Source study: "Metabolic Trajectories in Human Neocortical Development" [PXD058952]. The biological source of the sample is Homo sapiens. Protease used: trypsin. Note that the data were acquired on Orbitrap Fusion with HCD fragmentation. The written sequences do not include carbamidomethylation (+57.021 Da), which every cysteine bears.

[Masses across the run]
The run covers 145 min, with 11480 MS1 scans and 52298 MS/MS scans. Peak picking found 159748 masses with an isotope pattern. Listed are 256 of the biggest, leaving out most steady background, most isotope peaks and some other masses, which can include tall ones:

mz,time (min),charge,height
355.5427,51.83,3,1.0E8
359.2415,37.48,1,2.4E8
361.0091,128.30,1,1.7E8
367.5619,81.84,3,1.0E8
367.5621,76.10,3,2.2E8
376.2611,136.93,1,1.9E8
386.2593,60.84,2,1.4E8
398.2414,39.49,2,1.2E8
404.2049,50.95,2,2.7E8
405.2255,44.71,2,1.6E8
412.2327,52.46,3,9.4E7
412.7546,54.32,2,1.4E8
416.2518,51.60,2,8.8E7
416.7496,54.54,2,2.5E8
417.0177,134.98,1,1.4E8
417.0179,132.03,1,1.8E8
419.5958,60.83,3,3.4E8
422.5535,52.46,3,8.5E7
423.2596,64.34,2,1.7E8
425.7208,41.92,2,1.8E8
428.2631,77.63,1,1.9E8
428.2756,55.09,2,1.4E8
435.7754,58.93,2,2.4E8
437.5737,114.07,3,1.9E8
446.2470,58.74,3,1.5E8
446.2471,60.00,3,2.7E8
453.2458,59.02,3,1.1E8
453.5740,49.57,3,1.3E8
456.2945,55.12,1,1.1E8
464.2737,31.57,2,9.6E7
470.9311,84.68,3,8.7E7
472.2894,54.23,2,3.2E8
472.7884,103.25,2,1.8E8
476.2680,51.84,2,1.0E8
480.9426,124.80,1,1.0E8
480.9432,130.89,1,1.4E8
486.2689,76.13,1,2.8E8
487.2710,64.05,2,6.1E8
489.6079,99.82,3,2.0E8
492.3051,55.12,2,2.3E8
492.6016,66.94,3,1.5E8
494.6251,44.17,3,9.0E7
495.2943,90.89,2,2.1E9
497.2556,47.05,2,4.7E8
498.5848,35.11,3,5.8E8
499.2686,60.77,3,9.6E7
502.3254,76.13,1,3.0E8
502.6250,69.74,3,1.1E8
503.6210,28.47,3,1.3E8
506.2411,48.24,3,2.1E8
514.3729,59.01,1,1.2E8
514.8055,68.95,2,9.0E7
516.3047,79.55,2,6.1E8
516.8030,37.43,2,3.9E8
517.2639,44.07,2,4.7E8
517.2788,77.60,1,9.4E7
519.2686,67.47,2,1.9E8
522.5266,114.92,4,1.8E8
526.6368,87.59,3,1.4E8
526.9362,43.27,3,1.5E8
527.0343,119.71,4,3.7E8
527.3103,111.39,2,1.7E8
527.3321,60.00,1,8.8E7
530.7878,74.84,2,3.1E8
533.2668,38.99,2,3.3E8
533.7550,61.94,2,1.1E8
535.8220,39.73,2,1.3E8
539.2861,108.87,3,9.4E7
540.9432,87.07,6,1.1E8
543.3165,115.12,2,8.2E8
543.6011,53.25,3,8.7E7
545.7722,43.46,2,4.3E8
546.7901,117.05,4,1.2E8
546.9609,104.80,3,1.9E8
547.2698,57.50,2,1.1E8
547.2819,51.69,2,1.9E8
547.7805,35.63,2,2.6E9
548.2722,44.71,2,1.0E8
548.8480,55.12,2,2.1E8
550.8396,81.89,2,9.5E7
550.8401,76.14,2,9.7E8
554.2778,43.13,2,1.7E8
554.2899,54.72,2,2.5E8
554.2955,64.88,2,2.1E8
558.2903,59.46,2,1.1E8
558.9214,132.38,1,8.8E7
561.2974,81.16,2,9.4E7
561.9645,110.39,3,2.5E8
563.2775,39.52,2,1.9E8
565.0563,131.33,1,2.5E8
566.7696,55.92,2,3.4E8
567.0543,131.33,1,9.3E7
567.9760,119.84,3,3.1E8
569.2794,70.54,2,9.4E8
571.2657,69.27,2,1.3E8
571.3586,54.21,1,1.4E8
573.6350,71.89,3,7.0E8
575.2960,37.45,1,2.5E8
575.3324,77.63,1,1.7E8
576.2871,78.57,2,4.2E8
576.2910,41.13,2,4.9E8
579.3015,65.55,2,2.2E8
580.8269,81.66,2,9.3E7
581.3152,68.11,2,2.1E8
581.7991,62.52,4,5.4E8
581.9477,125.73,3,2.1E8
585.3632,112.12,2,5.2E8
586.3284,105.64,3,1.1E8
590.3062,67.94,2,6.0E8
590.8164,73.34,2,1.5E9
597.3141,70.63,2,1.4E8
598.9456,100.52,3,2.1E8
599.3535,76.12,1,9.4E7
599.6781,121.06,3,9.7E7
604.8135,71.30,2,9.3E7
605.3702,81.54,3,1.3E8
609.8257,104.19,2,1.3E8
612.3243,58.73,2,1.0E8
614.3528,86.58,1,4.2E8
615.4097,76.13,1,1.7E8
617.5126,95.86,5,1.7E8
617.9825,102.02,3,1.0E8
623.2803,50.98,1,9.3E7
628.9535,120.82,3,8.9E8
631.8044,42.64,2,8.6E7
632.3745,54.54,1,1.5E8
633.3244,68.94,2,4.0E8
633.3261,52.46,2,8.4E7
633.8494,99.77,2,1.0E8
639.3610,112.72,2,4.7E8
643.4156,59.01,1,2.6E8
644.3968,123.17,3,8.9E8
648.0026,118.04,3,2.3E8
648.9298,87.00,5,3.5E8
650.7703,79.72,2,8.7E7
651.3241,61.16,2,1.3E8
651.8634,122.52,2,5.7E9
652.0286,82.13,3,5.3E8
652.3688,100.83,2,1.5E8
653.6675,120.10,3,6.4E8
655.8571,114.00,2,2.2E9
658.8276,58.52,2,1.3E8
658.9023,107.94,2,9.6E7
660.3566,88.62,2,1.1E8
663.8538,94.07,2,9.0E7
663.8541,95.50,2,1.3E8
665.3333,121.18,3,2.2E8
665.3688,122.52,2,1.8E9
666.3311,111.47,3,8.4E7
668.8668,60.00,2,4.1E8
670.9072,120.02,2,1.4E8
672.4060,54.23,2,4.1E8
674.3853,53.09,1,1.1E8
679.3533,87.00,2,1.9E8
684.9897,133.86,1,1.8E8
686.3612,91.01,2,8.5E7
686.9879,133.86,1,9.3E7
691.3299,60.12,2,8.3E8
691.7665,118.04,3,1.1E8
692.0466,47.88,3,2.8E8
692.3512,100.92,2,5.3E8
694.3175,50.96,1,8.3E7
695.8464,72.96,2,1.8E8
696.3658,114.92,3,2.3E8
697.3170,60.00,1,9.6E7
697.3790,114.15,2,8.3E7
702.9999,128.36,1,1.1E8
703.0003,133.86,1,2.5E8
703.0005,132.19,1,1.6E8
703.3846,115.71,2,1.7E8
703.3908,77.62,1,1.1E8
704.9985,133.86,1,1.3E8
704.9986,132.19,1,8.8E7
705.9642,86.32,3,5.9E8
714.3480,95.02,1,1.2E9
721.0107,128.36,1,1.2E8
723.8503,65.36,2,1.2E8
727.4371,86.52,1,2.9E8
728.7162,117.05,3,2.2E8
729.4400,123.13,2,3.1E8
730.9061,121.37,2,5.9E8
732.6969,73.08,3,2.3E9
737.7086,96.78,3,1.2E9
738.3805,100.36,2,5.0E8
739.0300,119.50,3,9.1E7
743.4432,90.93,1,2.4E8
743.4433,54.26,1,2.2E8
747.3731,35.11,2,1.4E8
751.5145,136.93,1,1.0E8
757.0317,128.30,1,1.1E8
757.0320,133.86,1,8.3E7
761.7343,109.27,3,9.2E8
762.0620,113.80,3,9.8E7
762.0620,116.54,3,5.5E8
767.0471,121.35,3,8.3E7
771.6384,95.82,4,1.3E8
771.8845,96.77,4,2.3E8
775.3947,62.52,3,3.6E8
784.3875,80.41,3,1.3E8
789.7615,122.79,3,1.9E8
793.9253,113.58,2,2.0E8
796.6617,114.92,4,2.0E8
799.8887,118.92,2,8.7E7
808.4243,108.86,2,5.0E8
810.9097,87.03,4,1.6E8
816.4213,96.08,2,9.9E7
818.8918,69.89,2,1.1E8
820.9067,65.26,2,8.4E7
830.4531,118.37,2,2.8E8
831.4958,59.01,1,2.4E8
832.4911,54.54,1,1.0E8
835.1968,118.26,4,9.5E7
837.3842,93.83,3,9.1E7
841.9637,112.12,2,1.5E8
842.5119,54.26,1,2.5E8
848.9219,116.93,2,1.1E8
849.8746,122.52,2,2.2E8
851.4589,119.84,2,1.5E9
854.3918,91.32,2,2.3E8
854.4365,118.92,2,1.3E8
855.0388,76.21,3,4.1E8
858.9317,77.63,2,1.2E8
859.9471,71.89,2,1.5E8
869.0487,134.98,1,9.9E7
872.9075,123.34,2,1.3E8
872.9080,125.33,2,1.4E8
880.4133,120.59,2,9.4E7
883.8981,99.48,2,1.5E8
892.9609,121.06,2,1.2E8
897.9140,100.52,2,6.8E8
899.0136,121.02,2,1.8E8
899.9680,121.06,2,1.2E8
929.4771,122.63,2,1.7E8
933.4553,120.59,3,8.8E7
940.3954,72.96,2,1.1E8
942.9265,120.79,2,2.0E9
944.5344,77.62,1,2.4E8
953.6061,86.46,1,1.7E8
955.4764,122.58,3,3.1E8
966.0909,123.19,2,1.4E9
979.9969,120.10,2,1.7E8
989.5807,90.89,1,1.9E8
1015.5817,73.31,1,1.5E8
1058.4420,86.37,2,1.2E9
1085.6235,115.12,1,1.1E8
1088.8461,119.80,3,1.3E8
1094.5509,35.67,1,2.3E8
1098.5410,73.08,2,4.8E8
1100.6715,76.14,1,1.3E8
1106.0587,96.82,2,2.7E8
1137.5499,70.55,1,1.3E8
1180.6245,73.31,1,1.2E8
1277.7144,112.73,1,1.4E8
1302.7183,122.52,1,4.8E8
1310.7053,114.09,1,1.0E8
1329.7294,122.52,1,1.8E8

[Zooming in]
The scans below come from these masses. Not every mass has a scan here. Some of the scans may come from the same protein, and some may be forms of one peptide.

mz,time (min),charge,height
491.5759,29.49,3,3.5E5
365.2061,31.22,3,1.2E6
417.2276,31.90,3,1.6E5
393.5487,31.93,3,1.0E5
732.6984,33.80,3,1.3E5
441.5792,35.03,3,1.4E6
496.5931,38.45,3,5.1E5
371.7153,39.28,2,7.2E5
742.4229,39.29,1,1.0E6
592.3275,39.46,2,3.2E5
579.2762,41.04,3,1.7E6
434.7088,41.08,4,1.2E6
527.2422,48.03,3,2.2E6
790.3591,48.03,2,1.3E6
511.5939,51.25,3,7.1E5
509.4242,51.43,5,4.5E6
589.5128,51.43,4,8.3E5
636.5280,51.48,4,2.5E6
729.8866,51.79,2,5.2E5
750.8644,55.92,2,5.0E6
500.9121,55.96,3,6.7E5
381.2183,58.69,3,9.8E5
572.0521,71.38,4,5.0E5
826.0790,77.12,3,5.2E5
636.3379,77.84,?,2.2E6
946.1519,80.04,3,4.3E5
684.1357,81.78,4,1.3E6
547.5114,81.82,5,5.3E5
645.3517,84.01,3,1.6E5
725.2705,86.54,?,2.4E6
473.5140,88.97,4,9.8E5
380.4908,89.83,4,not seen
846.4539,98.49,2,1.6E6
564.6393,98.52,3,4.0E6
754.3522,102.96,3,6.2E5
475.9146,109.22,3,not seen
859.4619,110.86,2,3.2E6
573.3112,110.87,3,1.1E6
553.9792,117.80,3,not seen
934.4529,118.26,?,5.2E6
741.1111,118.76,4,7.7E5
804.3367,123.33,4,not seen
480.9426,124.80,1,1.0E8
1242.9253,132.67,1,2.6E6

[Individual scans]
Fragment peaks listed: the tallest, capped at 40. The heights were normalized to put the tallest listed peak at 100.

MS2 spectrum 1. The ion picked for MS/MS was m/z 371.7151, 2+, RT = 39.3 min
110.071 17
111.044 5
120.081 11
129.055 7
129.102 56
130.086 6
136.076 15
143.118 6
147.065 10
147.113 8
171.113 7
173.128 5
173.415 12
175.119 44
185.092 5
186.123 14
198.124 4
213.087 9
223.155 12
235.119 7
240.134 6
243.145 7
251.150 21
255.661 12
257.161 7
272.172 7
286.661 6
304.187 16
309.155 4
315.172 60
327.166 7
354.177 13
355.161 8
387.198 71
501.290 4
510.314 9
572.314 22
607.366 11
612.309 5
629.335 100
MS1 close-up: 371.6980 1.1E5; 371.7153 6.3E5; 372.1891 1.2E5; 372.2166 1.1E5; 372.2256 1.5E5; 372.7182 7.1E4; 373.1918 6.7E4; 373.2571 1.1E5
Explained peaks: 143.118 is a2; 171.113 is b2; 175.119 is y1; 185.092 is PD-CO internal; 186.123 is GK internal; 213.087 is PD internal; 243.145 is GGK internal; 286.661 is y5++; 315.172 is y6++; 387.198 is y3; 572.314 is y5; 612.309 is y6-NH3; 629.335 is y6
Interpretation: IGGKPDR
Confidence in the match: probable, 90%

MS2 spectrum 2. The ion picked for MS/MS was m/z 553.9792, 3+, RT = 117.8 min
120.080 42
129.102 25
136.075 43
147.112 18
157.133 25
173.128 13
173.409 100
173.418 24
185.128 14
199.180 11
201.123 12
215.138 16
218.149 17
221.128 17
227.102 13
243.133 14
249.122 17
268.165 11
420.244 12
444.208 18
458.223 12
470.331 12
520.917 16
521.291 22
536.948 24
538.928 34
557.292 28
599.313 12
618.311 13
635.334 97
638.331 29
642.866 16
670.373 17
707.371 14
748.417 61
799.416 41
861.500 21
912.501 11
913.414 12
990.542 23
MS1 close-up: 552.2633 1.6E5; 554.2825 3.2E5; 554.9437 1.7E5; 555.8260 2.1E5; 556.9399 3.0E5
Explained peaks: 129.102 is y1-H2O; 147.112 is y1; 201.123 is y2-NH3; 215.138 is EI-CO internal; 218.149 is y2; 243.133 is EI internal; 420.244 is y4; 444.208 is b4; 458.223 is SQEI internal; 521.291 is y5; 557.292 is b5; 618.311 is y6-NH3; 635.334 is y6; 670.373 is b6; 748.417 is y7; 799.416 is b7; 861.500 is y8; 912.501 is b8; 990.542 is y9
Interpretation: VSQEILELLNTTTAK
Confidence in the match: confident, 99%

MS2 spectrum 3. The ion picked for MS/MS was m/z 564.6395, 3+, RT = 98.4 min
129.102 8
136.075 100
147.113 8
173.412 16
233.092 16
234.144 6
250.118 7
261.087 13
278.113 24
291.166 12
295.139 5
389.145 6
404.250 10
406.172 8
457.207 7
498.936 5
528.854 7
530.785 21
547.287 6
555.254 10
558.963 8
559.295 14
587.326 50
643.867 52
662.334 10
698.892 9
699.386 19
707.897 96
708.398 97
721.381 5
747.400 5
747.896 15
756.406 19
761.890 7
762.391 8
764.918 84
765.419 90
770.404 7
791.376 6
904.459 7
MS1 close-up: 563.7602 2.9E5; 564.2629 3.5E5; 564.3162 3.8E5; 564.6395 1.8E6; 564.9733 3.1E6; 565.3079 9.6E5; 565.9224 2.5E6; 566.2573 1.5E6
Explained peaks: 129.102 is y1-H2O; 136.075 is immonium Y; 147.113 is y1; 234.144 is y2; 250.118 is a2; 261.087 is b2-NH3; 278.113 is b2; 291.166 is y3; 389.145 is b3-NH3; 404.250 is y4; 406.172 is b3; 530.785 is y9++; 558.963 is parent-NH3+++; 559.295 is parent-NH3+++ M+1; 587.326 is y10++; 643.867 is y11++; 662.334 is y6; 698.892 is y12-H2O++; 699.386 is y12-NH3++; 707.897 is y12++; 708.398 is y12++ M+1; 756.406 is y13-NH3++; 764.918 is y13++; 765.419 is y13++ M+1; 791.376 is y7; 904.459 is y8
Interpretation: YNQLLRIEEELGSK
Confidence in the match: confident, 99%

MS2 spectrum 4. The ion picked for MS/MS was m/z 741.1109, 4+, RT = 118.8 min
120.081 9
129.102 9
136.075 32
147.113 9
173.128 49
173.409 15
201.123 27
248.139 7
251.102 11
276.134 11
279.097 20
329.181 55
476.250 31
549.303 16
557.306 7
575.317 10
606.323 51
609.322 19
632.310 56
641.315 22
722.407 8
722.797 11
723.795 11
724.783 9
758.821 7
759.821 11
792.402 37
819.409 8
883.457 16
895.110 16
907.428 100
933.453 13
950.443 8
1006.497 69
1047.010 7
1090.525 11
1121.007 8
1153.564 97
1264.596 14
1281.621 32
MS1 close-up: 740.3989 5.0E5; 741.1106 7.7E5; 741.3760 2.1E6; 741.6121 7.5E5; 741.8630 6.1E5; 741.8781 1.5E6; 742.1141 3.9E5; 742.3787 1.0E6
Explained peaks: 120.081 is immonium F; 129.102 is y1-H2O; 136.075 is immonium Y; 147.113 is y1; 251.102 is a2; 279.097 is b2; 609.322 is y5; 722.407 is y6; 883.457 is y15++; 895.110 is y23+++; 933.453 is y24+++; 950.443 is b16++; 1047.010 is y18++; 1090.525 is y19++
Interpretation: YDLDFKSPDDPSRYISPDQLADLYK
Confidence in the match: probable, 90%

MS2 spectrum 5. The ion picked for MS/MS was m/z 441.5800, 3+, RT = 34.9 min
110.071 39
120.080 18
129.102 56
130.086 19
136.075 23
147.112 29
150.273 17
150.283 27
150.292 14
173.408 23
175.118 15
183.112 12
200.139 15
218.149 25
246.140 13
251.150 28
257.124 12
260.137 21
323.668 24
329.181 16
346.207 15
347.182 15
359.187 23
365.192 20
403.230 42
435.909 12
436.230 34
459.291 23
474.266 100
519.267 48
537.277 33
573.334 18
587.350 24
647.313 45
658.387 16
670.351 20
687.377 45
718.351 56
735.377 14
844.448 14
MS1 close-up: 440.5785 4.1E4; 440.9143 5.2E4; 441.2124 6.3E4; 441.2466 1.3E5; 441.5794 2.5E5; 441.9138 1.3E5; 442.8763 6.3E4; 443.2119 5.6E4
Explained peaks: 110.071 is immonium H; 129.102 is y1-H2O; 130.086 is y1-NH3; 147.112 is y1; 200.139 is y2-H2O; 218.149 is y2; 251.150 is b2; 260.137 is b5-H2O++; 329.181 is y3-NH3; 346.207 is y3; 347.182 is b3-H2O; 365.192 is b3; 436.230 is b4; 459.291 is y4; 519.267 is b5-H2O; 537.277 is b5; 573.334 is y5; 670.351 is y6-NH3; 687.377 is y6
Interpretation: HLNATVNNLQAK
Confidence in the match: confident, 99%
Further peaks fit a co-eluting peptide: QVLHGEALAGQAK/3 at m/z 441.25, with 403.230 is y4; 474.266 is y5; 587.350 is y6; 658.387 is y7; 735.377 is b7; 844.448 is y9

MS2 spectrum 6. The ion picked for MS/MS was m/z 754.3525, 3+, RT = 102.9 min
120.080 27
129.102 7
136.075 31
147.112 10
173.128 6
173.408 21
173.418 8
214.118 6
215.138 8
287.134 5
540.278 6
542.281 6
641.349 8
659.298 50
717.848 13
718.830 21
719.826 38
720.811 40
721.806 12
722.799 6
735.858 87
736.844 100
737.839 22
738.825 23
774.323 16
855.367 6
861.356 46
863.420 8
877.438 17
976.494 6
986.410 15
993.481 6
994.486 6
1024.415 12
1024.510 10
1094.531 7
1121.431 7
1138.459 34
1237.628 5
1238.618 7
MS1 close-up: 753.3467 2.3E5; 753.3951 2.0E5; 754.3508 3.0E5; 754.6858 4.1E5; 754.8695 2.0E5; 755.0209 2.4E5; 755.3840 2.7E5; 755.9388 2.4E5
Explained peaks: 120.080 is immonium F; 129.102 is y1-H2O; 136.075 is immonium Y; 147.112 is y1; 215.138 is b2; 287.134 is TGQ internal; 659.298 is y6; 774.323 is y7; 861.356 is y8; 877.438 is b9; 1024.415 is y9; 1024.510 is b10; 1121.431 is y10-NH3; 1138.459 is y10
Interpretation: ITGQSLGYGFVNYSDPNDADK
Confidence in the match: probable, 90%

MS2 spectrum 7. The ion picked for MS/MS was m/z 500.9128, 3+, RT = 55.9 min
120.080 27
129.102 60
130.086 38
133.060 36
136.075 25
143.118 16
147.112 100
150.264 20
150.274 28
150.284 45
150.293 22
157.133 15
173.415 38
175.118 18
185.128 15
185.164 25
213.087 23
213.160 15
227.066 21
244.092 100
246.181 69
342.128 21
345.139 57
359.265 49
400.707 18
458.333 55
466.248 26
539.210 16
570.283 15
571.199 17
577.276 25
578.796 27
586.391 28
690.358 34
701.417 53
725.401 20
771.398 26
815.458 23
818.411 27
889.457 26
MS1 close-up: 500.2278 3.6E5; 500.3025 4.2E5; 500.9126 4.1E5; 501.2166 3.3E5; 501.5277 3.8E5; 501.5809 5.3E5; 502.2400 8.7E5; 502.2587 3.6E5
Explained peaks: 129.102 is y1-H2O; 130.086 is y1-NH3; 147.112 is y1; 185.164 is VI-CO internal; 213.087 is PD internal; 213.160 is VI internal; 227.066 is b2-NH3; 244.092 is b2; 246.181 is y2; 342.128 is PDE internal; 345.139 is b3; 359.265 is y3; 458.333 is y4; 539.210 is b5-H2O; 570.283 is y10-NH3++; 571.199 is PDEND internal; 578.796 is y10++; 586.391 is y5; 701.417 is y6; 815.458 is y7
Interpretation: DQTPDENDQVIVK
Confidence in the match: confident, 99%

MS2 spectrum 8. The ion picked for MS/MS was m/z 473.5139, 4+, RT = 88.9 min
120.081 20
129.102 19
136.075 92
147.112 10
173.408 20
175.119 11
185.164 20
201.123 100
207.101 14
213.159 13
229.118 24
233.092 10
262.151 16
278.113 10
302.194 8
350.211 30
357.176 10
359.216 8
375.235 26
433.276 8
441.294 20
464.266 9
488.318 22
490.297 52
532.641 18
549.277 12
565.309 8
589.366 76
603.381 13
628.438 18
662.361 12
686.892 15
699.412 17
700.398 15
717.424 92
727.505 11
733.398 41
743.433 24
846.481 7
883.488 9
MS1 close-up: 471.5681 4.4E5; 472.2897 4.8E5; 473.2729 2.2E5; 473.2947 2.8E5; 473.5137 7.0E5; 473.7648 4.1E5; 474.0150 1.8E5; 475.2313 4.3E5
Against scan 3, this peptide measures about 199.13 Da heavier. The peaks in common include that scan's b2 and y1. Shifted by that mass, divided by the ion's charge: scan 3's y2 to 433.276 (y4 here), y3 to 490.297 (y5 here), y4 to 603.381 (y6 here), y10++ to 686.892 (y12++ here), y11++ to 743.433 (y13++ here).
Explained peaks: 129.102 is y1-H2O; 136.075 is immonium Y; 147.112 is y1; 201.123 is y2-NH3; 278.113 is b2; 302.194 is y6++; 433.276 is y4; 490.297 is y5; 603.381 is y6; 686.892 is y12++; 743.433 is y13++
Interpretation: YNQLLRIEEELGSKAK
Confidence in the match: probable, 90%

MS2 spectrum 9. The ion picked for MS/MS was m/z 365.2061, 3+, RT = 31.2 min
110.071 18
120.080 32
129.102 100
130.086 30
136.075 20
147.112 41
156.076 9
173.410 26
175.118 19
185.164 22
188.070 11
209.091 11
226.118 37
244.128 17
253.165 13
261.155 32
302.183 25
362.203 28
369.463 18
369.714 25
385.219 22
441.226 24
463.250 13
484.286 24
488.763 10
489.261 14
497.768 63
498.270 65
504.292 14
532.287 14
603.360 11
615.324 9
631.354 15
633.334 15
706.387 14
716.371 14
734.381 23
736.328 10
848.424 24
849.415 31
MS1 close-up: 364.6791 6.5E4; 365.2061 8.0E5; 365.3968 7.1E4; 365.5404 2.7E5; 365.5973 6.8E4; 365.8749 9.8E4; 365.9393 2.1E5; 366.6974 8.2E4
Explained peaks: 120.080 is immonium F; 129.102 is y1-H2O; 130.086 is y1-NH3; 147.112 is y1; 185.164 is a2; 244.128 is y2-NH3; 261.155 is y2; 362.203 is y3; 385.219 is IRD internal; 441.226 is y7++; 463.250 is y4; 484.286 is b4; 488.763 is y8-H2O++; 497.768 is y8++; 498.270 is y8++ M+1; 532.287 is IRDF internal; 603.360 is a5; 631.354 is b5
Interpretation: VIRDFTTNK
Confidence in the match: confident, 99%

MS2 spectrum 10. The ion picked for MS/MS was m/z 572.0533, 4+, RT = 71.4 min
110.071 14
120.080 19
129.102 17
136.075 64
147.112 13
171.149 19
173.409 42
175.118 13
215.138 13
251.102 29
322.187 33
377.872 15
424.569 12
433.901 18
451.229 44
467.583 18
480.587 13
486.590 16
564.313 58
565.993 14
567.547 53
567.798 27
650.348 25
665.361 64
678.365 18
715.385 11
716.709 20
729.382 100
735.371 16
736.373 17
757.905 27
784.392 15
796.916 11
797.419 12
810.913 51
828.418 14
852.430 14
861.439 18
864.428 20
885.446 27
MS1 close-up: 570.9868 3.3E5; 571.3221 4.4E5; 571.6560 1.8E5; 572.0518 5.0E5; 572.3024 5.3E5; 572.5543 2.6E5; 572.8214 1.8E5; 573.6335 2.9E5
Explained peaks: 110.071 is immonium H; 120.080 is immonium F; 136.075 is immonium Y; 175.118 is y1; 215.138 is TL internal; 322.187 is y2; 377.872 is b10+++; 433.901 is b12+++; 451.229 is y3; 467.583 is b13+++; 486.590 is b14+++; 564.313 is y4; 567.547 is parent-H2O++++; 567.798 is parent-NH3++++; 650.348 is b12++; 665.361 is y5; 678.365 is b6; 716.709 is y19+++; 729.382 is b14++; 810.913 is b15++; 828.418 is y6; 852.430 is b16-H2O++; 861.439 is b16++; 885.446 is y7
Interpretation: HDGRLVARPEPATGYTLEFR
Confidence in the match: confident, 99%

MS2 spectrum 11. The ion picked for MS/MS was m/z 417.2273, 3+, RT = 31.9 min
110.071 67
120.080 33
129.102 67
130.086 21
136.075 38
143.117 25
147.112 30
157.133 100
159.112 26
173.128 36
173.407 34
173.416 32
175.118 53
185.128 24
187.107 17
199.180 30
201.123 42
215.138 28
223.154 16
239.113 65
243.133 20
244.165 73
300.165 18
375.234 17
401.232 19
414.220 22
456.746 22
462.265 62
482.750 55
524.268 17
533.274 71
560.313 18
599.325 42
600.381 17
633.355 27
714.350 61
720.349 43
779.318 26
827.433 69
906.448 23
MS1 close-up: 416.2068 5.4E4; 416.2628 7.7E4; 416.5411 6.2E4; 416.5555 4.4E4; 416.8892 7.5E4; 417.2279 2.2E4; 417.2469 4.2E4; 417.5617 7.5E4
Explained peaks: 110.071 is immonium H; 157.133 is a2; 173.128 is SL-CO internal; 175.118 is y1; 185.128 is b2; 201.123 is SL internal; 215.138 is LT internal; 239.113 is TH internal; 300.165 is y5++; 375.234 is y3; 414.220 is y7++; 462.265 is y4; 482.750 is y8++; 524.268 is y9-H2O++; 533.274 is y9++; 599.325 is y5; 714.350 is y6; 827.433 is y7
Interpretation: ALTHIDHSLSR
Confidence in the match: confident, 99%

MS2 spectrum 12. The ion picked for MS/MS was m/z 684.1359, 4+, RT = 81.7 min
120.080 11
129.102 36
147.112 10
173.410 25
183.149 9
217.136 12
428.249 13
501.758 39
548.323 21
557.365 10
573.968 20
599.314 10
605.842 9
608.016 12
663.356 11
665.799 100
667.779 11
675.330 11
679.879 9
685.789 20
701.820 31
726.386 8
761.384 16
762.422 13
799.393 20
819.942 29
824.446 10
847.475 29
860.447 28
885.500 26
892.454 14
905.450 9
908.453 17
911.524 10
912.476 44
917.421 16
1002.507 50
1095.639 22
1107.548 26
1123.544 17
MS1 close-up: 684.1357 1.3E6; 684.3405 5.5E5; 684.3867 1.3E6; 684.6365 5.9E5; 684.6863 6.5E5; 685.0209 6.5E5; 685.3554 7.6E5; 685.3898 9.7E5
Explained peaks: 129.102 is y1-H2O; 147.112 is y1; 548.323 is y11++; 557.365 is y5; 599.314 is b5; 605.842 is b11++; 608.016 is y18+++; 663.356 is b12++; 679.879 is parent-NH3++++; 726.386 is b21+++; 762.422 is y15++; 799.393 is b7; 819.942 is b15++; 847.475 is y17++; 885.500 is y9; 911.524 is y18++; 912.476 is b8; 1095.639 is y11
Interpretation: RIEAEEAIKGLN[+0.9840]GQKPLGAAEPITVK
Confidence in the match: probable, 90%

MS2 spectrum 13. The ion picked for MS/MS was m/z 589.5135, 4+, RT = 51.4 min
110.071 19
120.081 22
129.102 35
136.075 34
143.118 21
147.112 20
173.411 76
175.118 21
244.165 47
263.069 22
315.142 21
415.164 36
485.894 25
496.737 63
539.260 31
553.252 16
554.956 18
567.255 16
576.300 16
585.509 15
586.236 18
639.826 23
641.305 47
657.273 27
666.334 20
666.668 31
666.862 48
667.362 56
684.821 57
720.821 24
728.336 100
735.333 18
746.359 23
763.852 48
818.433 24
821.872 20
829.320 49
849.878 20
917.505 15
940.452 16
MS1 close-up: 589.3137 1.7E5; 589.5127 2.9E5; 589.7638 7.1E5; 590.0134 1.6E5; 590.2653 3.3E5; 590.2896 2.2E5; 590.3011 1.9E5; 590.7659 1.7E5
Explained peaks: 110.071 is immonium H; 120.081 is immonium F; 136.075 is immonium Y; 175.118 is y1; 415.164 is b10++; 485.894 is y13+++; 539.260 is y9++; 586.236 is b7; 641.305 is y11++; 657.273 is b8; 684.821 is y12++; 728.336 is y13++; 763.852 is y14++; 829.320 is b10; 849.878 is y16++; 940.452 is y8
Interpretation: GGHGYGGAGDASSGFHGGHFVHMR
Confidence in the match: probable, 90%

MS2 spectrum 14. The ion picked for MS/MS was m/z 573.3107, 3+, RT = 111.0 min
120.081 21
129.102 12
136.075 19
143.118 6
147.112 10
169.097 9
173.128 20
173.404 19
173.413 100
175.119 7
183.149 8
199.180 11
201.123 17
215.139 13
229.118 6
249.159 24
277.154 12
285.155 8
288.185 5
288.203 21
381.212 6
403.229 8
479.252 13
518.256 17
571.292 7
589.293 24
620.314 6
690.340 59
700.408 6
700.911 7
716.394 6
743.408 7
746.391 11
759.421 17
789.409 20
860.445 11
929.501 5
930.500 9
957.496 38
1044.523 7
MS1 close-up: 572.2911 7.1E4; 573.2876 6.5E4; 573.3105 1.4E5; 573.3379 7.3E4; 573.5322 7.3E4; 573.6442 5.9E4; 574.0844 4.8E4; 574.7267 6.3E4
Explained peaks: 136.075 is immonium Y; 169.097 is PA internal; 173.128 is LS-CO internal; 175.119 is y1; 201.123 is LS internal; 229.118 is DL internal; 249.159 is a2; 277.154 is b2; 285.155 is IGN internal; 288.203 is y2; 403.229 is y3; 479.252 is y9++; 518.256 is y4; 589.293 is y5; 690.340 is y6; 743.408 is b7-H2O; 789.409 is y7; 860.445 is y8; 929.501 is b9; 957.496 is y9; 1044.523 is y10
Interpretation: LYIGNLSPAVTADDLR
Confidence in the match: confident, 99%

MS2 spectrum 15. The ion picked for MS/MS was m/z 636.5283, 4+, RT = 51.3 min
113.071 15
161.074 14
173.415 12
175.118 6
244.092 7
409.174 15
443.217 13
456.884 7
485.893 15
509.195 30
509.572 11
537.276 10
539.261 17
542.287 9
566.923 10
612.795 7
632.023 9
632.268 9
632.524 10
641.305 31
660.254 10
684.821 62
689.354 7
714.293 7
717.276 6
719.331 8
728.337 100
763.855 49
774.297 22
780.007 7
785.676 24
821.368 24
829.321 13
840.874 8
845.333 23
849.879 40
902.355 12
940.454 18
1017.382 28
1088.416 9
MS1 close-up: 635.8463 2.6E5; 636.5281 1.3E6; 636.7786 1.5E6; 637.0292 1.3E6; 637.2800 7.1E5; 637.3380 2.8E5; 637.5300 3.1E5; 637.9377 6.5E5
Relative to scan 13, the neutral mass is about 188.06 Da heavier. Shared peaks include that scan's y8, y9++, y11++, y12++, y13++, y13+++, y14++ and y16++. Shifted by that mass, divided by the ion's charge: scan 13's b7 to 774.297 (b9 here), b8 to 845.333 (b10 here), b10 to 1017.382 (b12 here), b10++ to 509.195 (b12++ here).
Explained peaks: 161.074 is a2; 175.118 is y1; 244.092 is AGD internal; 443.217 is y3; 456.884 is y12+++; 485.893 is y13+++; 509.195 is b12++; 509.572 is y14+++; 539.261 is y9++; 542.287 is y4; 566.923 is y16+++; 612.795 is y10++; 632.023 is parent-H2O++++; 632.268 is parent-NH3++++; 632.524 is parent-NH3++++ M+1; 641.305 is y11++; 660.254 is b7; 684.821 is y12++; 689.354 is y5; 717.276 is b8; 719.331 is y13-H2O++; 728.337 is y13++; 763.855 is y14++; 774.297 is b9; 785.676 is y24+++; 821.368 is y15++; 840.874 is y16-H2O++; 845.333 is b10; 849.879 is y16++; 902.355 is b11; 940.454 is y8; 1017.382 is b12; 1088.416 is b13
Interpretation: GMGGHGYGGAGDASSGFHGGHFVHMR
Confidence in the match: confident, 99%

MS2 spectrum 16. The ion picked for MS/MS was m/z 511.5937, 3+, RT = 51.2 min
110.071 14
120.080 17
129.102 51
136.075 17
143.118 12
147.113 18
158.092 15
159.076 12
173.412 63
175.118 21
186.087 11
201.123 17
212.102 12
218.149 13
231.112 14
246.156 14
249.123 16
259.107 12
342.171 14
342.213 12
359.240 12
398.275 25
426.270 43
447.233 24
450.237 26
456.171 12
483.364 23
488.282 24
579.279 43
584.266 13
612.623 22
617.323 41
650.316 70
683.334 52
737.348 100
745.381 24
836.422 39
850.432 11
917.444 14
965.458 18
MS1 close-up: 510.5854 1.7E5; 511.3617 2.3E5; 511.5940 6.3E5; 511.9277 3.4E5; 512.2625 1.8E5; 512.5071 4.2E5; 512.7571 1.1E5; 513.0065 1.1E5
Explained peaks: 129.102 is y1-H2O; 147.113 is y1; 201.123 is y2-NH3; 218.149 is y2; 342.171 is b6++; 342.213 is b3; 450.237 is y4; 456.171 is NPED internal; 579.279 is y5; 650.316 is y6; 683.334 is b6; 737.348 is y7; 850.432 is y8; 965.458 is y9
Interpretation: VKNPEDLSAETMAK
Confidence in the match: confident, 99%

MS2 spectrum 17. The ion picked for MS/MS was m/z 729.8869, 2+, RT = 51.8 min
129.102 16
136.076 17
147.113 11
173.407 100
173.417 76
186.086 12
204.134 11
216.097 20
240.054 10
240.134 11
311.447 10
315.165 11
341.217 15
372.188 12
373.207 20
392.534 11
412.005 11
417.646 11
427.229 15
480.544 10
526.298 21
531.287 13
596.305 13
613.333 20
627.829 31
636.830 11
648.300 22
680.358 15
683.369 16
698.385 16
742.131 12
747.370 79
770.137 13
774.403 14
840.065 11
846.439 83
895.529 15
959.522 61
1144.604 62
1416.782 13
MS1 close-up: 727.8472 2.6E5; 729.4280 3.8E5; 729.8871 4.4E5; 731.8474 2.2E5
Explained peaks: 129.102 is y1-H2O; 147.113 is y1; 186.086 is QG internal; 216.097 is SQ internal; 315.165 is b3; 341.217 is QLV internal; 372.188 is b4; 373.207 is y3; 427.229 is QGQL internal; 596.305 is b6-NH3; 613.333 is b6; 627.829 is y11-H2O++; 636.830 is y11++; 648.300 is y5; 680.358 is y12++; 683.369 is y6-CH4SO; 747.370 is y6; 846.439 is y7; 895.529 is y8-CH4SO; 959.522 is y8; 1144.604 is y10
Interpretation: VSQGQLVVM[+15.9949]QPEK
Confidence in the match: confident, 99%

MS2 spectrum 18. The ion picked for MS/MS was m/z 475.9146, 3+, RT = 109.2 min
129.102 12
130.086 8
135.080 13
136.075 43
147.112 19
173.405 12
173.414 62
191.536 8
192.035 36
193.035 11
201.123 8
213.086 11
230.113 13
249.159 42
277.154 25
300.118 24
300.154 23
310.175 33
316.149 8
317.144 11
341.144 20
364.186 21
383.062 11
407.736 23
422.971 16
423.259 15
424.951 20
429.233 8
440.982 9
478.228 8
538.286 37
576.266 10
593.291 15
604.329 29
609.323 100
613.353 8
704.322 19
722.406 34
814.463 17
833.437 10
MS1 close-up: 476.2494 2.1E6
Relative to scan 4, this peptide measures about 1535.69 Da lighter. Shared peaks include that scan's y1, y5 and y6.
Explained peaks: 129.102 is y1-H2O; 130.086 is y1-NH3; 136.075 is immonium Y; 147.112 is y1; 201.123 is IS internal; 213.086 is PD internal; 249.159 is a2; 277.154 is b2; 300.118 is SPD internal; 300.154 is LAD internal; 310.175 is y2; 341.144 is PDQ internal; 364.186 is b3; 423.259 is y3; 538.286 is y4; 576.266 is b5; 609.323 is y5; 704.322 is b6; 722.406 is y6; 833.437 is y7-NH3
Interpretation: YISPDQLADLYK
Confidence in the match: confident, 99%

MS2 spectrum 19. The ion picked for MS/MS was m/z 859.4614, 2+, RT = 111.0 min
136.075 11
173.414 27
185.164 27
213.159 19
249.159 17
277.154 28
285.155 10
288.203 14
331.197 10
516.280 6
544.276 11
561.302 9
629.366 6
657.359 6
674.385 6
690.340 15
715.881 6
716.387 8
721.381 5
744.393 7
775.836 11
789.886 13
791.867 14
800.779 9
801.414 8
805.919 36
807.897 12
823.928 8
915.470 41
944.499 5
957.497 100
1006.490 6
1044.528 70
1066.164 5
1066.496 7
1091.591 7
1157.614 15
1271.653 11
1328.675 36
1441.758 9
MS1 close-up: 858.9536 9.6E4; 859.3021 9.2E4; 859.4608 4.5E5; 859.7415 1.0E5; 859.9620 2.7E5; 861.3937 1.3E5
Same neutral mass as scan 14, at another charge and at about the same time. The peaks in common include scan 14's b2, y2, y6, y9 and y10.
Explained peaks: 136.075 is immonium Y; 249.159 is a2; 277.154 is b2; 285.155 is IGN internal; 288.203 is y2; 544.276 is b5-NH3; 561.302 is b5; 657.359 is b6-NH3; 674.385 is b6; 690.340 is y6; 721.381 is y14++; 744.393 is b7-NH3; 957.497 is y9; 1044.528 is y10; 1157.614 is y11; 1271.653 is y12; 1328.675 is y13; 1441.758 is y14
Interpretation: LYIGNLSPAVTADDLR
Confidence in the match: confident, 99%

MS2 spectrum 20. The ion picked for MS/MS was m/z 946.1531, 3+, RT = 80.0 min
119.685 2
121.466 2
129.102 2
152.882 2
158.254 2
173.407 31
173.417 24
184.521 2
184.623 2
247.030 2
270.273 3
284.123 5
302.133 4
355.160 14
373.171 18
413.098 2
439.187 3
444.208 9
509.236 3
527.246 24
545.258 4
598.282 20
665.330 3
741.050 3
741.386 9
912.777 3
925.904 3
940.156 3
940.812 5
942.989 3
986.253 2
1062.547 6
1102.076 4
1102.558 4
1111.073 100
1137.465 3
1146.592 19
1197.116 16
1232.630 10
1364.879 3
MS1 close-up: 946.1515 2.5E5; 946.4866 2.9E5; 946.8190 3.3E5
Explained peaks: 284.123 is b3-H2O; 302.133 is b3; 355.160 is b4-H2O; 373.171 is b4; 444.208 is b5; 527.246 is b6-H2O; 545.258 is b6; 598.282 is b7-H2O; 942.989 is y19++; 1062.547 is y22++; 1102.076 is y23-H2O++; 1102.558 is b13-H2O; 1111.073 is y23++; 1146.592 is y24++; 1197.116 is y25++; 1232.630 is y26++
Interpretation: [+42.0106]-SATAATAPPAAPAGEGGPPAPPPNLTSNRR
Confidence in the match: possible, 60%
Lower-ranked matches: none of these (possible, 40%)

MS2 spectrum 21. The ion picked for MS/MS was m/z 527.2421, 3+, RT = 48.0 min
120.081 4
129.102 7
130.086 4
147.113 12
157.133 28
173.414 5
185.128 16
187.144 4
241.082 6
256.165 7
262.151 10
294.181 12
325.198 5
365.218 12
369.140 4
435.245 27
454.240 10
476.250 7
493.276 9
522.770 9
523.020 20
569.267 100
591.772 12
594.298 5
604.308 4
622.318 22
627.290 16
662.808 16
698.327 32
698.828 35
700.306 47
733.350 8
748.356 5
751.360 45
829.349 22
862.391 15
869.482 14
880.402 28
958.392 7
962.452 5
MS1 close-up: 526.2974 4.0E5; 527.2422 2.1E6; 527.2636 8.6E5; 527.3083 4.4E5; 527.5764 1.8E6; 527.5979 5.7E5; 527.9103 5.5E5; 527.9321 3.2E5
Explained peaks: 120.081 is immonium F; 129.102 is y1-H2O; 130.086 is y1-NH3; 147.113 is y1; 294.181 is y2; 325.198 is b3; 365.218 is y3; 454.240 is b4; 476.250 is y4-NH3; 493.276 is y4; 569.267 is b5; 604.308 is y5-H2O; 622.318 is y5; 700.306 is b6; 733.350 is y6-H2O; 751.360 is y6; 829.349 is b7; 862.391 is y7-H2O; 880.402 is y7; 958.392 is b8
Interpretation: RPAEDMEEEQAFK
Confidence in the match: confident, 99%

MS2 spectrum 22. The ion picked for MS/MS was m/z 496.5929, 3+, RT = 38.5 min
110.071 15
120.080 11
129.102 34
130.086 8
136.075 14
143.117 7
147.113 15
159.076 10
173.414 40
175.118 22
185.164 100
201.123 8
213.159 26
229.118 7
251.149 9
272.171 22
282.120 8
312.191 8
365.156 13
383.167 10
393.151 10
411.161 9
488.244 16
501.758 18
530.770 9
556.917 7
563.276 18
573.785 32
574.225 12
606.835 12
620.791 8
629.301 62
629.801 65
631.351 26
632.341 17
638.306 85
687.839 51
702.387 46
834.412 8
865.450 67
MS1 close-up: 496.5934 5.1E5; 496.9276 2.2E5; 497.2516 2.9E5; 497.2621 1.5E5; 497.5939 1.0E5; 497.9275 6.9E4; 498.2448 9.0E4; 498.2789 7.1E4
Explained peaks: 110.071 is immonium H; 136.075 is immonium Y; 159.076 is AS internal; 175.118 is y1; 185.164 is a2; 201.123 is VE-CO internal; 213.159 is b2; 229.118 is VE internal; 282.120 is SGH internal; 411.161 is ESGH internal; 501.758 is y8++; 573.785 is y10++; 629.301 is y11-H2O++; 629.801 is y11-H2O++ M+1; 631.351 is y5; 638.306 is y11++; 687.839 is y12++; 702.387 is y6; 865.450 is y7
Interpretation: LVESGHYASQQIR
Confidence in the match: confident, 99%

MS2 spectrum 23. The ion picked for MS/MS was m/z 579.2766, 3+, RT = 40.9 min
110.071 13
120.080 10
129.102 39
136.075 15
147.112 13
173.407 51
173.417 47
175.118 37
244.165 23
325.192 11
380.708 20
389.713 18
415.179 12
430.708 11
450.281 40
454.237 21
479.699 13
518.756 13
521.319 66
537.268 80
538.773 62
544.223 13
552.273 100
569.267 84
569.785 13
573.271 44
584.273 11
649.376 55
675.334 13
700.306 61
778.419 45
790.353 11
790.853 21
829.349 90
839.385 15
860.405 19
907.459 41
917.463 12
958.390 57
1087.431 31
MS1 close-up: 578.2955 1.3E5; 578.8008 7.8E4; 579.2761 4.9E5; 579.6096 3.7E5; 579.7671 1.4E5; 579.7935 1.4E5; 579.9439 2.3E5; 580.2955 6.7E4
Compared with scan 21, the neutral mass is about 156.10 Da heavier. The peaks in common include that scan's b4, b5, b6, b7 and b8. Moved by the same mass: that scan's y2 to 450.281 (y3 here), y3 to 521.319 (y4 here), y4 to 649.376 (y5 here), y5 to 778.419 (y6 here), y6 to 907.459 (y7 here).
Explained peaks: 120.080 is immonium F; 175.118 is y1; 380.708 is y6-H2O++; 389.713 is y6++; 415.179 is b7++; 450.281 is y3; 454.237 is b4; 479.699 is b8++; 518.756 is y8++; 521.319 is y4; 544.223 is b9++; 569.267 is b5; 573.271 is parent-H2O+++; 584.273 is y9++; 649.376 is y5; 700.306 is b6; 778.419 is y6; 790.353 is y13++; 829.349 is b7; 907.459 is y7; 958.390 is b8; 1087.431 is b9
Interpretation: RPAEDMEEEQAFKR
Confidence in the match: confident, 99%

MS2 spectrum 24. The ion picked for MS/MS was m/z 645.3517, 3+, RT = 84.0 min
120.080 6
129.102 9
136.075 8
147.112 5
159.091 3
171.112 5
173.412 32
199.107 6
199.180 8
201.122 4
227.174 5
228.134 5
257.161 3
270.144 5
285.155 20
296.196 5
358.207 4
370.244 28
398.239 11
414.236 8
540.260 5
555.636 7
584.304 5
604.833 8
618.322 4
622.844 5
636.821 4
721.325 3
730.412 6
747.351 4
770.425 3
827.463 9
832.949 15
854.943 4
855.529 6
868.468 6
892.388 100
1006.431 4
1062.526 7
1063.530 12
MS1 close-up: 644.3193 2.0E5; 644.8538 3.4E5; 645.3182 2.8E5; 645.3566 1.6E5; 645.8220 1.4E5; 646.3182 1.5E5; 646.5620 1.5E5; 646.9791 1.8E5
Explained peaks: 129.102 is y1-H2O; 147.112 is y1; 171.112 is a2; 199.107 is b2; 270.144 is b3; 540.260 is b11++; 555.636 is y16+++; 832.949 is y16++; 855.529 is y8; 868.468 is y17++
Interpretation: TPAPATTTSHNPLANILSK
Confidence in the match: possible, 60%
Lower-ranked matches: none of these (possible, 40%)

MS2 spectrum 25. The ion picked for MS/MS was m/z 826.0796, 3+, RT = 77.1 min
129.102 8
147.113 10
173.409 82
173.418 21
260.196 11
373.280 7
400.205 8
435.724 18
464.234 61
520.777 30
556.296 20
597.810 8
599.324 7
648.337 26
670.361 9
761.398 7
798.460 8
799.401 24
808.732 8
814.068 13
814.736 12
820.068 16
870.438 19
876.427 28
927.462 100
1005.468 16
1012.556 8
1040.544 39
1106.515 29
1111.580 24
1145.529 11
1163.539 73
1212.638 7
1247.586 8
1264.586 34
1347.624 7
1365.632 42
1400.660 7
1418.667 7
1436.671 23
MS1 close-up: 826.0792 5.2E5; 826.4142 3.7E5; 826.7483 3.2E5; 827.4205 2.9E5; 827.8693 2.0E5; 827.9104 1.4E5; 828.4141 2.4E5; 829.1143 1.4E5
Explained peaks: 129.102 is y1-H2O; 147.113 is y1; 260.196 is y2; 373.280 is y3; 400.205 is b9++; 435.724 is b10++; 464.234 is b11++; 520.777 is b12++; 556.296 is b13++; 597.810 is b14-H2O++; 599.324 is b7; 648.337 is b15-H2O++; 670.361 is b8; 761.398 is y7; 799.401 is b9; 820.068 is parent-H2O+++; 870.438 is b10; 876.427 is y8; 927.462 is b11; 1005.468 is y9; 1012.556 is a12; 1040.544 is b12; 1106.515 is y10; 1111.580 is b13; 1145.529 is y11-H2O; 1163.539 is y11; 1212.638 is b14; 1264.586 is y12; 1347.624 is y13-H2O; 1365.632 is y13; 1418.667 is y14-H2O; 1436.671 is y14
Interpretation: RAAAASAAEAGIATTGTEDSDDALLK
Confidence in the match: confident, 99%

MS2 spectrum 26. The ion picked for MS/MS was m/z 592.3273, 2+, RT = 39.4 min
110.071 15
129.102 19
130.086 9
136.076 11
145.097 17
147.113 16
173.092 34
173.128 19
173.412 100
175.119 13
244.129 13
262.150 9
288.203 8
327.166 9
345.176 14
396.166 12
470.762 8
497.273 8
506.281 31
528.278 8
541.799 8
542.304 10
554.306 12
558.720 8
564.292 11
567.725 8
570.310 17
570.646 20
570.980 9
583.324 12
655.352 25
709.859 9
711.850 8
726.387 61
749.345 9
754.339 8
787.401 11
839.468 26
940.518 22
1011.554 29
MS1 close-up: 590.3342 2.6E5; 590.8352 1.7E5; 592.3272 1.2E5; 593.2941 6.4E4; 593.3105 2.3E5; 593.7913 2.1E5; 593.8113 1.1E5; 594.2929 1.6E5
Explained peaks: 110.071 is immonium H; 145.097 is a2; 173.092 is b2; 175.119 is y1; 244.129 is b3; 288.203 is y2; 327.166 is b4-H2O; 345.176 is b4; 470.762 is y8++; 497.273 is y9-H2O++; 506.281 is y9++; 541.799 is y10++; 542.304 is y10++ M+1; 554.306 is y4; 583.324 is parent-H2O++; 655.352 is y5; 726.387 is y6; 839.468 is y7; 940.518 is y8; 1011.554 is y9
Interpretation: TAATLATHELR
Confidence in the match: confident, 99%

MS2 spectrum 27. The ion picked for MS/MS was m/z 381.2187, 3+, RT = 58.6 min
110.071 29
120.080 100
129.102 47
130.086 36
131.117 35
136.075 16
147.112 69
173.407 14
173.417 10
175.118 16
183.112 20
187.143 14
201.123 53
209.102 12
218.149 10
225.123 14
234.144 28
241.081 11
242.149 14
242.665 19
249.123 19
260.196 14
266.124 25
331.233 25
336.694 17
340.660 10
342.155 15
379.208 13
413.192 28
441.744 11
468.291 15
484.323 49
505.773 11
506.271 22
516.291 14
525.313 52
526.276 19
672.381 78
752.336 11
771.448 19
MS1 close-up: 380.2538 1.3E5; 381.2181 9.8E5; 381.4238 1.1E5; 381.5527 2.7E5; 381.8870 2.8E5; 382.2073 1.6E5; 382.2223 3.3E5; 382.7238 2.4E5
Explained peaks: 110.071 is immonium H; 120.080 is immonium F; 129.102 is y1-H2O; 130.086 is y1-NH3; 147.112 is y1; 209.102 is HA internal; 225.123 is b2-NH3; 242.149 is b2; 260.196 is y2; 266.124 is GHA internal; 331.233 is y3; 336.694 is y6++; 342.155 is FGH internal; 379.208 is GHAI internal; 413.192 is FGHA internal; 441.744 is y8-H2O++; 468.291 is y4; 505.773 is y9-H2O++; 506.271 is y9-NH3++; 525.313 is y5; 672.381 is y6; 771.448 is y7
Interpretation: LQEVFGHAIK
Confidence in the match: confident, 99%

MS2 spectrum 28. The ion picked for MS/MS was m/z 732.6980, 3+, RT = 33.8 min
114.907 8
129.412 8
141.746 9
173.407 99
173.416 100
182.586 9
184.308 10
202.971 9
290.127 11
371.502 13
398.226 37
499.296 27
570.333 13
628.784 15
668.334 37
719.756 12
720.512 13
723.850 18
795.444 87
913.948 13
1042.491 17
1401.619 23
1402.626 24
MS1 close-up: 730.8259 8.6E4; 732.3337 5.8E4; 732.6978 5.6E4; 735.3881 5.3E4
Explained peaks: 398.226 is y7++; 499.296 is y4; 570.333 is y5; 795.444 is y7; 1042.491 is b10; 1401.619 is b14; 1402.626 is b14 M+1
Interpretation: RPSQEQSASASSGQPQAPLNR
Confidence in the match: possible, 60%
Lower-ranked matches: none of these (possible, 40%)

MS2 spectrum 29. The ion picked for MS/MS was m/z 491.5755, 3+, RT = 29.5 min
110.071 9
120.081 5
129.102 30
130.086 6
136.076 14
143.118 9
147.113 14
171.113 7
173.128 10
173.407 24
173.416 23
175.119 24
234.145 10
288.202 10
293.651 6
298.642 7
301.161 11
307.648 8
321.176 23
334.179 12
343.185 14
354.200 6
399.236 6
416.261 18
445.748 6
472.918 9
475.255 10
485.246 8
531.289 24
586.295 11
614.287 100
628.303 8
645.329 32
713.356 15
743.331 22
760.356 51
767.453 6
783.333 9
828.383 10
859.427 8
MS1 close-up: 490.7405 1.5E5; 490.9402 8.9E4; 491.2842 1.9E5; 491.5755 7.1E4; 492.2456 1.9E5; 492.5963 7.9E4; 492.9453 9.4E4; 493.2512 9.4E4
Explained peaks: 175.119 is y1; 288.202 is y2; 298.642 is b6-H2O++; 301.161 is b3; 307.648 is b6++; 399.236 is y3-NH3; 416.261 is y3; 485.246 is b5; 531.289 is y4; 586.295 is a6; 614.287 is b6; 628.303 is y5-NH3; 645.329 is y5; 713.356 is b7; 743.331 is y6-NH3; 760.356 is y6; 828.383 is b8; 859.427 is y7
Interpretation: SGRPSEVDNDQLR
Confidence in the match: confident, 99%

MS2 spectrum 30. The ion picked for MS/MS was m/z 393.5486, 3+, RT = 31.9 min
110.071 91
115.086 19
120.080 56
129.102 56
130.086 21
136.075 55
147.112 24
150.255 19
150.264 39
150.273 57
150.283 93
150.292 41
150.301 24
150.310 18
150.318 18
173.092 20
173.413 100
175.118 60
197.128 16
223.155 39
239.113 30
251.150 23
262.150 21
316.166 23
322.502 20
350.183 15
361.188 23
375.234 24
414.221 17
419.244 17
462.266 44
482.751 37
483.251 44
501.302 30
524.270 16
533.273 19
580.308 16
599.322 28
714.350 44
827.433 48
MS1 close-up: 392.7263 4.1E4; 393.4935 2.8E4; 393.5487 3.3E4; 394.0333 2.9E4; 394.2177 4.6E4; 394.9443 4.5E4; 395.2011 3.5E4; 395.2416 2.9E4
Compared with scan 11, the neutral mass is about 71.04 Da lighter. The two peak together, so the shorter may have broken off the longer in the ion source. The peaks in common include scan 11's y3, y4, y5, y6, y7, y7++, y8++ and y9++.
Explained peaks: 110.071 is immonium H; 175.118 is y1; 197.128 is b2-H2O; 262.150 is y2; 350.183 is b6-H2O++; 375.234 is y3; 414.221 is y7++; 462.266 is y4; 482.751 is y8++; 483.251 is y8++ M+1; 524.270 is y9-H2O++; 533.273 is y9++; 580.308 is b5; 599.322 is y5; 714.350 is y6; 827.433 is y7
Interpretation: LTHIDHSLSR
Confidence in the match: confident, 99%

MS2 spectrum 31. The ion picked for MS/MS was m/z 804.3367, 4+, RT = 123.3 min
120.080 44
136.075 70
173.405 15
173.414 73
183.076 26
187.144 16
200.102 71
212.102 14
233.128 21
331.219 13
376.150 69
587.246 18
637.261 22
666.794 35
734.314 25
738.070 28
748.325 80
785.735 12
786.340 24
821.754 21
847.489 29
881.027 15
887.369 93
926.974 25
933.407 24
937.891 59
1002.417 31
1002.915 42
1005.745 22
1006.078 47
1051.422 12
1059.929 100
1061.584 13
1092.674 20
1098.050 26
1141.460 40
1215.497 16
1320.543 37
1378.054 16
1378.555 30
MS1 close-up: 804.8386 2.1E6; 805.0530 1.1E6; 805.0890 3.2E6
Explained peaks: 120.080 is immonium F; 136.075 is immonium Y; 183.076 is b2-NH3; 200.102 is b2; 212.102 is PN internal; 331.219 is y2; 376.150 is PYD internal; 587.246 is PYDPN internal; 637.261 is PNFYD internal; 666.794 is y11++; 734.314 is PYDPNF internal; 748.325 is y12++; 786.340 is b7; 887.369 is y14++; 933.407 is b8; 937.891 is y15++; 1002.417 is y16++; 1002.915 is y16++ M+1; 1005.745 is y24+++; 1006.078 is y24+++ M+1; 1051.422 is y17-NH3++; 1059.929 is y17++; 1141.460 is y18++; 1320.543 is y21++; 1378.054 is y22++; 1378.555 is y22++ M+1
Interpretation: AQPYDPNFYDETYDYGGFTMMFDDRR
Confidence in the match: probable, 90%

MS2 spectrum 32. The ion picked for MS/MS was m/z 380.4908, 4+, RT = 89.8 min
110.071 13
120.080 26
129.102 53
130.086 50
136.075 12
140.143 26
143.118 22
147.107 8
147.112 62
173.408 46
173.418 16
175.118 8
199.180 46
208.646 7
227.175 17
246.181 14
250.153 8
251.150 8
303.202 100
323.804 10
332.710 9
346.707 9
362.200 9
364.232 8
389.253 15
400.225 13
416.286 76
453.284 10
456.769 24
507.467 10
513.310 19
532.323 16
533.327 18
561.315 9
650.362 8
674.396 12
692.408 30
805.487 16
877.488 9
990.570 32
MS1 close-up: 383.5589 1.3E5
Explained peaks: 110.071 is immonium H; 129.102 is y1-H2O; 130.086 is y1-NH3; 147.112 is y1; 199.180 is a2; 208.646 is y4++; 227.175 is b2; 246.181 is y2; 251.150 is IH internal; 303.202 is y3; 346.707 is b6++; 364.232 is LIH internal; 416.286 is y4; 674.396 is b6-H2O; 692.408 is b6; 805.487 is b7; 990.570 is b10
Interpretation: LLIHQSLAGGIIGVK
Confidence in the match: confident, 99%

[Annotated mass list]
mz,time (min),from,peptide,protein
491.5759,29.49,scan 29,SGRPSEVDNDQLR,SETMAR
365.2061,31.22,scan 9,VIRDFTTNK,ELAVL3
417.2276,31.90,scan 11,ALTHIDHSLSR,MARS1
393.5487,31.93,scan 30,LTHIDHSLSR,MARS1
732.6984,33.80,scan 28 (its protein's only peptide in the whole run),RPSQEQSASASSGQPQAPLNR (uncertain),"FKBP15, if the peptide is right (rests on one peptide)"
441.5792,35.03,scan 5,HLNATVNNLQAK,RUFY3
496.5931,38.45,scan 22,LVESGHYASQQIR,TRIO
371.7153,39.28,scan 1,IGGKPDR,HNRNPK
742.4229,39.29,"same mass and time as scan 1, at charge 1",IGGKPDR,HNRNPK
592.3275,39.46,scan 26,TAATLATHELR,LRRC47
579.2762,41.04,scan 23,RPAEDMEEEQAFKR,HNRNPK
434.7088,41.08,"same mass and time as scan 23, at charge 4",RPAEDMEEEQAFKR,HNRNPK
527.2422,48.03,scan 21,RPAEDMEEEQAFK,HNRNPK
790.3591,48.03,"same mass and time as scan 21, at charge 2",RPAEDMEEEQAFK,HNRNPK
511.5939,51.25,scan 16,VKNPEDLSAETMAK,PPME1
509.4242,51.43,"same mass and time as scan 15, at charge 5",GMGGHGYGGAGDASSGFHGGHFVHMR,HNRNPH3
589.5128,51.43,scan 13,GGHGYGGAGDASSGFHGGHFVHMR,HNRNPH3
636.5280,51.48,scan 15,GMGGHGYGGAGDASSGFHGGHFVHMR,HNRNPH3
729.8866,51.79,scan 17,VSQGQLVVM[+15.9949]QPEK,PDIA4
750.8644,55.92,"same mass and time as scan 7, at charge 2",DQTPDENDQVIVK,IGF2BP1
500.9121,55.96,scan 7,DQTPDENDQVIVK,IGF2BP1
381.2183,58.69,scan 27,LQEVFGHAIK,RARS1
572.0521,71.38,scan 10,HDGRLVARPEPATGYTLEFR,FSCN1
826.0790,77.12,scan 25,RAAAASAAEAGIATTGTEDSDDALLK,PSMD4
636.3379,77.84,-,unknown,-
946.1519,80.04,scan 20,[+42.0106]-SATAATAPPAAPAGEGGPPAPPPNLTSNRR (uncertain),"VAMP2, if the peptide is right"
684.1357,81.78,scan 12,RIEAEEAIKGLN[+0.9840]GQKPLGAAEPITVK,ELAVL3
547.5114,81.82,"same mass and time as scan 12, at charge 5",RIEAEEAIKGLN[+0.9840]GQKPLGAAEPITVK,ELAVL3
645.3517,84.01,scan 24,TPAPATTTSHNPLANILSK (uncertain),"RPRD2, if the peptide is right"
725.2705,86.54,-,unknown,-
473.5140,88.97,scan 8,YNQLLRIEEELGSKAK,ENO1
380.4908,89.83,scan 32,LLIHQSLAGGIIGVK,HNRNPK
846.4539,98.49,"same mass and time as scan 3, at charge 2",YNQLLRIEEELGSK,ENO1
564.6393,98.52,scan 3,YNQLLRIEEELGSK,ENO1
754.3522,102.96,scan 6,ITGQSLGYGFVNYSDPNDADK,ELAVL3
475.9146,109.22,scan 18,YISPDQLADLYK,ENO1
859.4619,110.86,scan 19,LYIGNLSPAVTADDLR,IGF2BP2
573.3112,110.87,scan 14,LYIGNLSPAVTADDLR,IGF2BP2
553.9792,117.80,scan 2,VSQEILELLNTTTAK,METTL3
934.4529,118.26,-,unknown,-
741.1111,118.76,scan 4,YDLDFKSPDDPSRYISPDQLADLYK,ENO1
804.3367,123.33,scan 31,AQPYDPNFYDETYDYGGFTMMFDDRR,HNRNPK
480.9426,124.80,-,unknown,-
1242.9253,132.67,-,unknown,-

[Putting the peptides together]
- Scans 1, 21, 23, 31 and 32: 5 peptides of Heterogeneous nuclear ribonucleoprotein K (HNRNPK, P61978). These scans cover residues 22-35, 149-163, 195-201 and 222-247 of its 463 residues.
- Scans 3, 4, 8 and 18: 4 peptides of Alpha-enolase (ENO1, P06733). These scans cover residues 257-281 and 407-422 of its 434 residues.
- Scans 6, 9 and 12: 3 peptides of ELAV-like protein 3 (ELAVL3, Q14576). These scans cover residues 75-95, 176-201 and 315-323 of its 367 residues.
- Scans 11 and 30: 2 peptides of Methionine--tRNA ligase, cytoplasmic (MARS1, P56192). These scans cover residues 120-130 of its 900 residues.
- Scans 13 and 15: 2 peptides of Heterogeneous nuclear ribonucleoprotein H3 (HNRNPH3, P31942). These scans cover residues 175-200 of its 346 residues.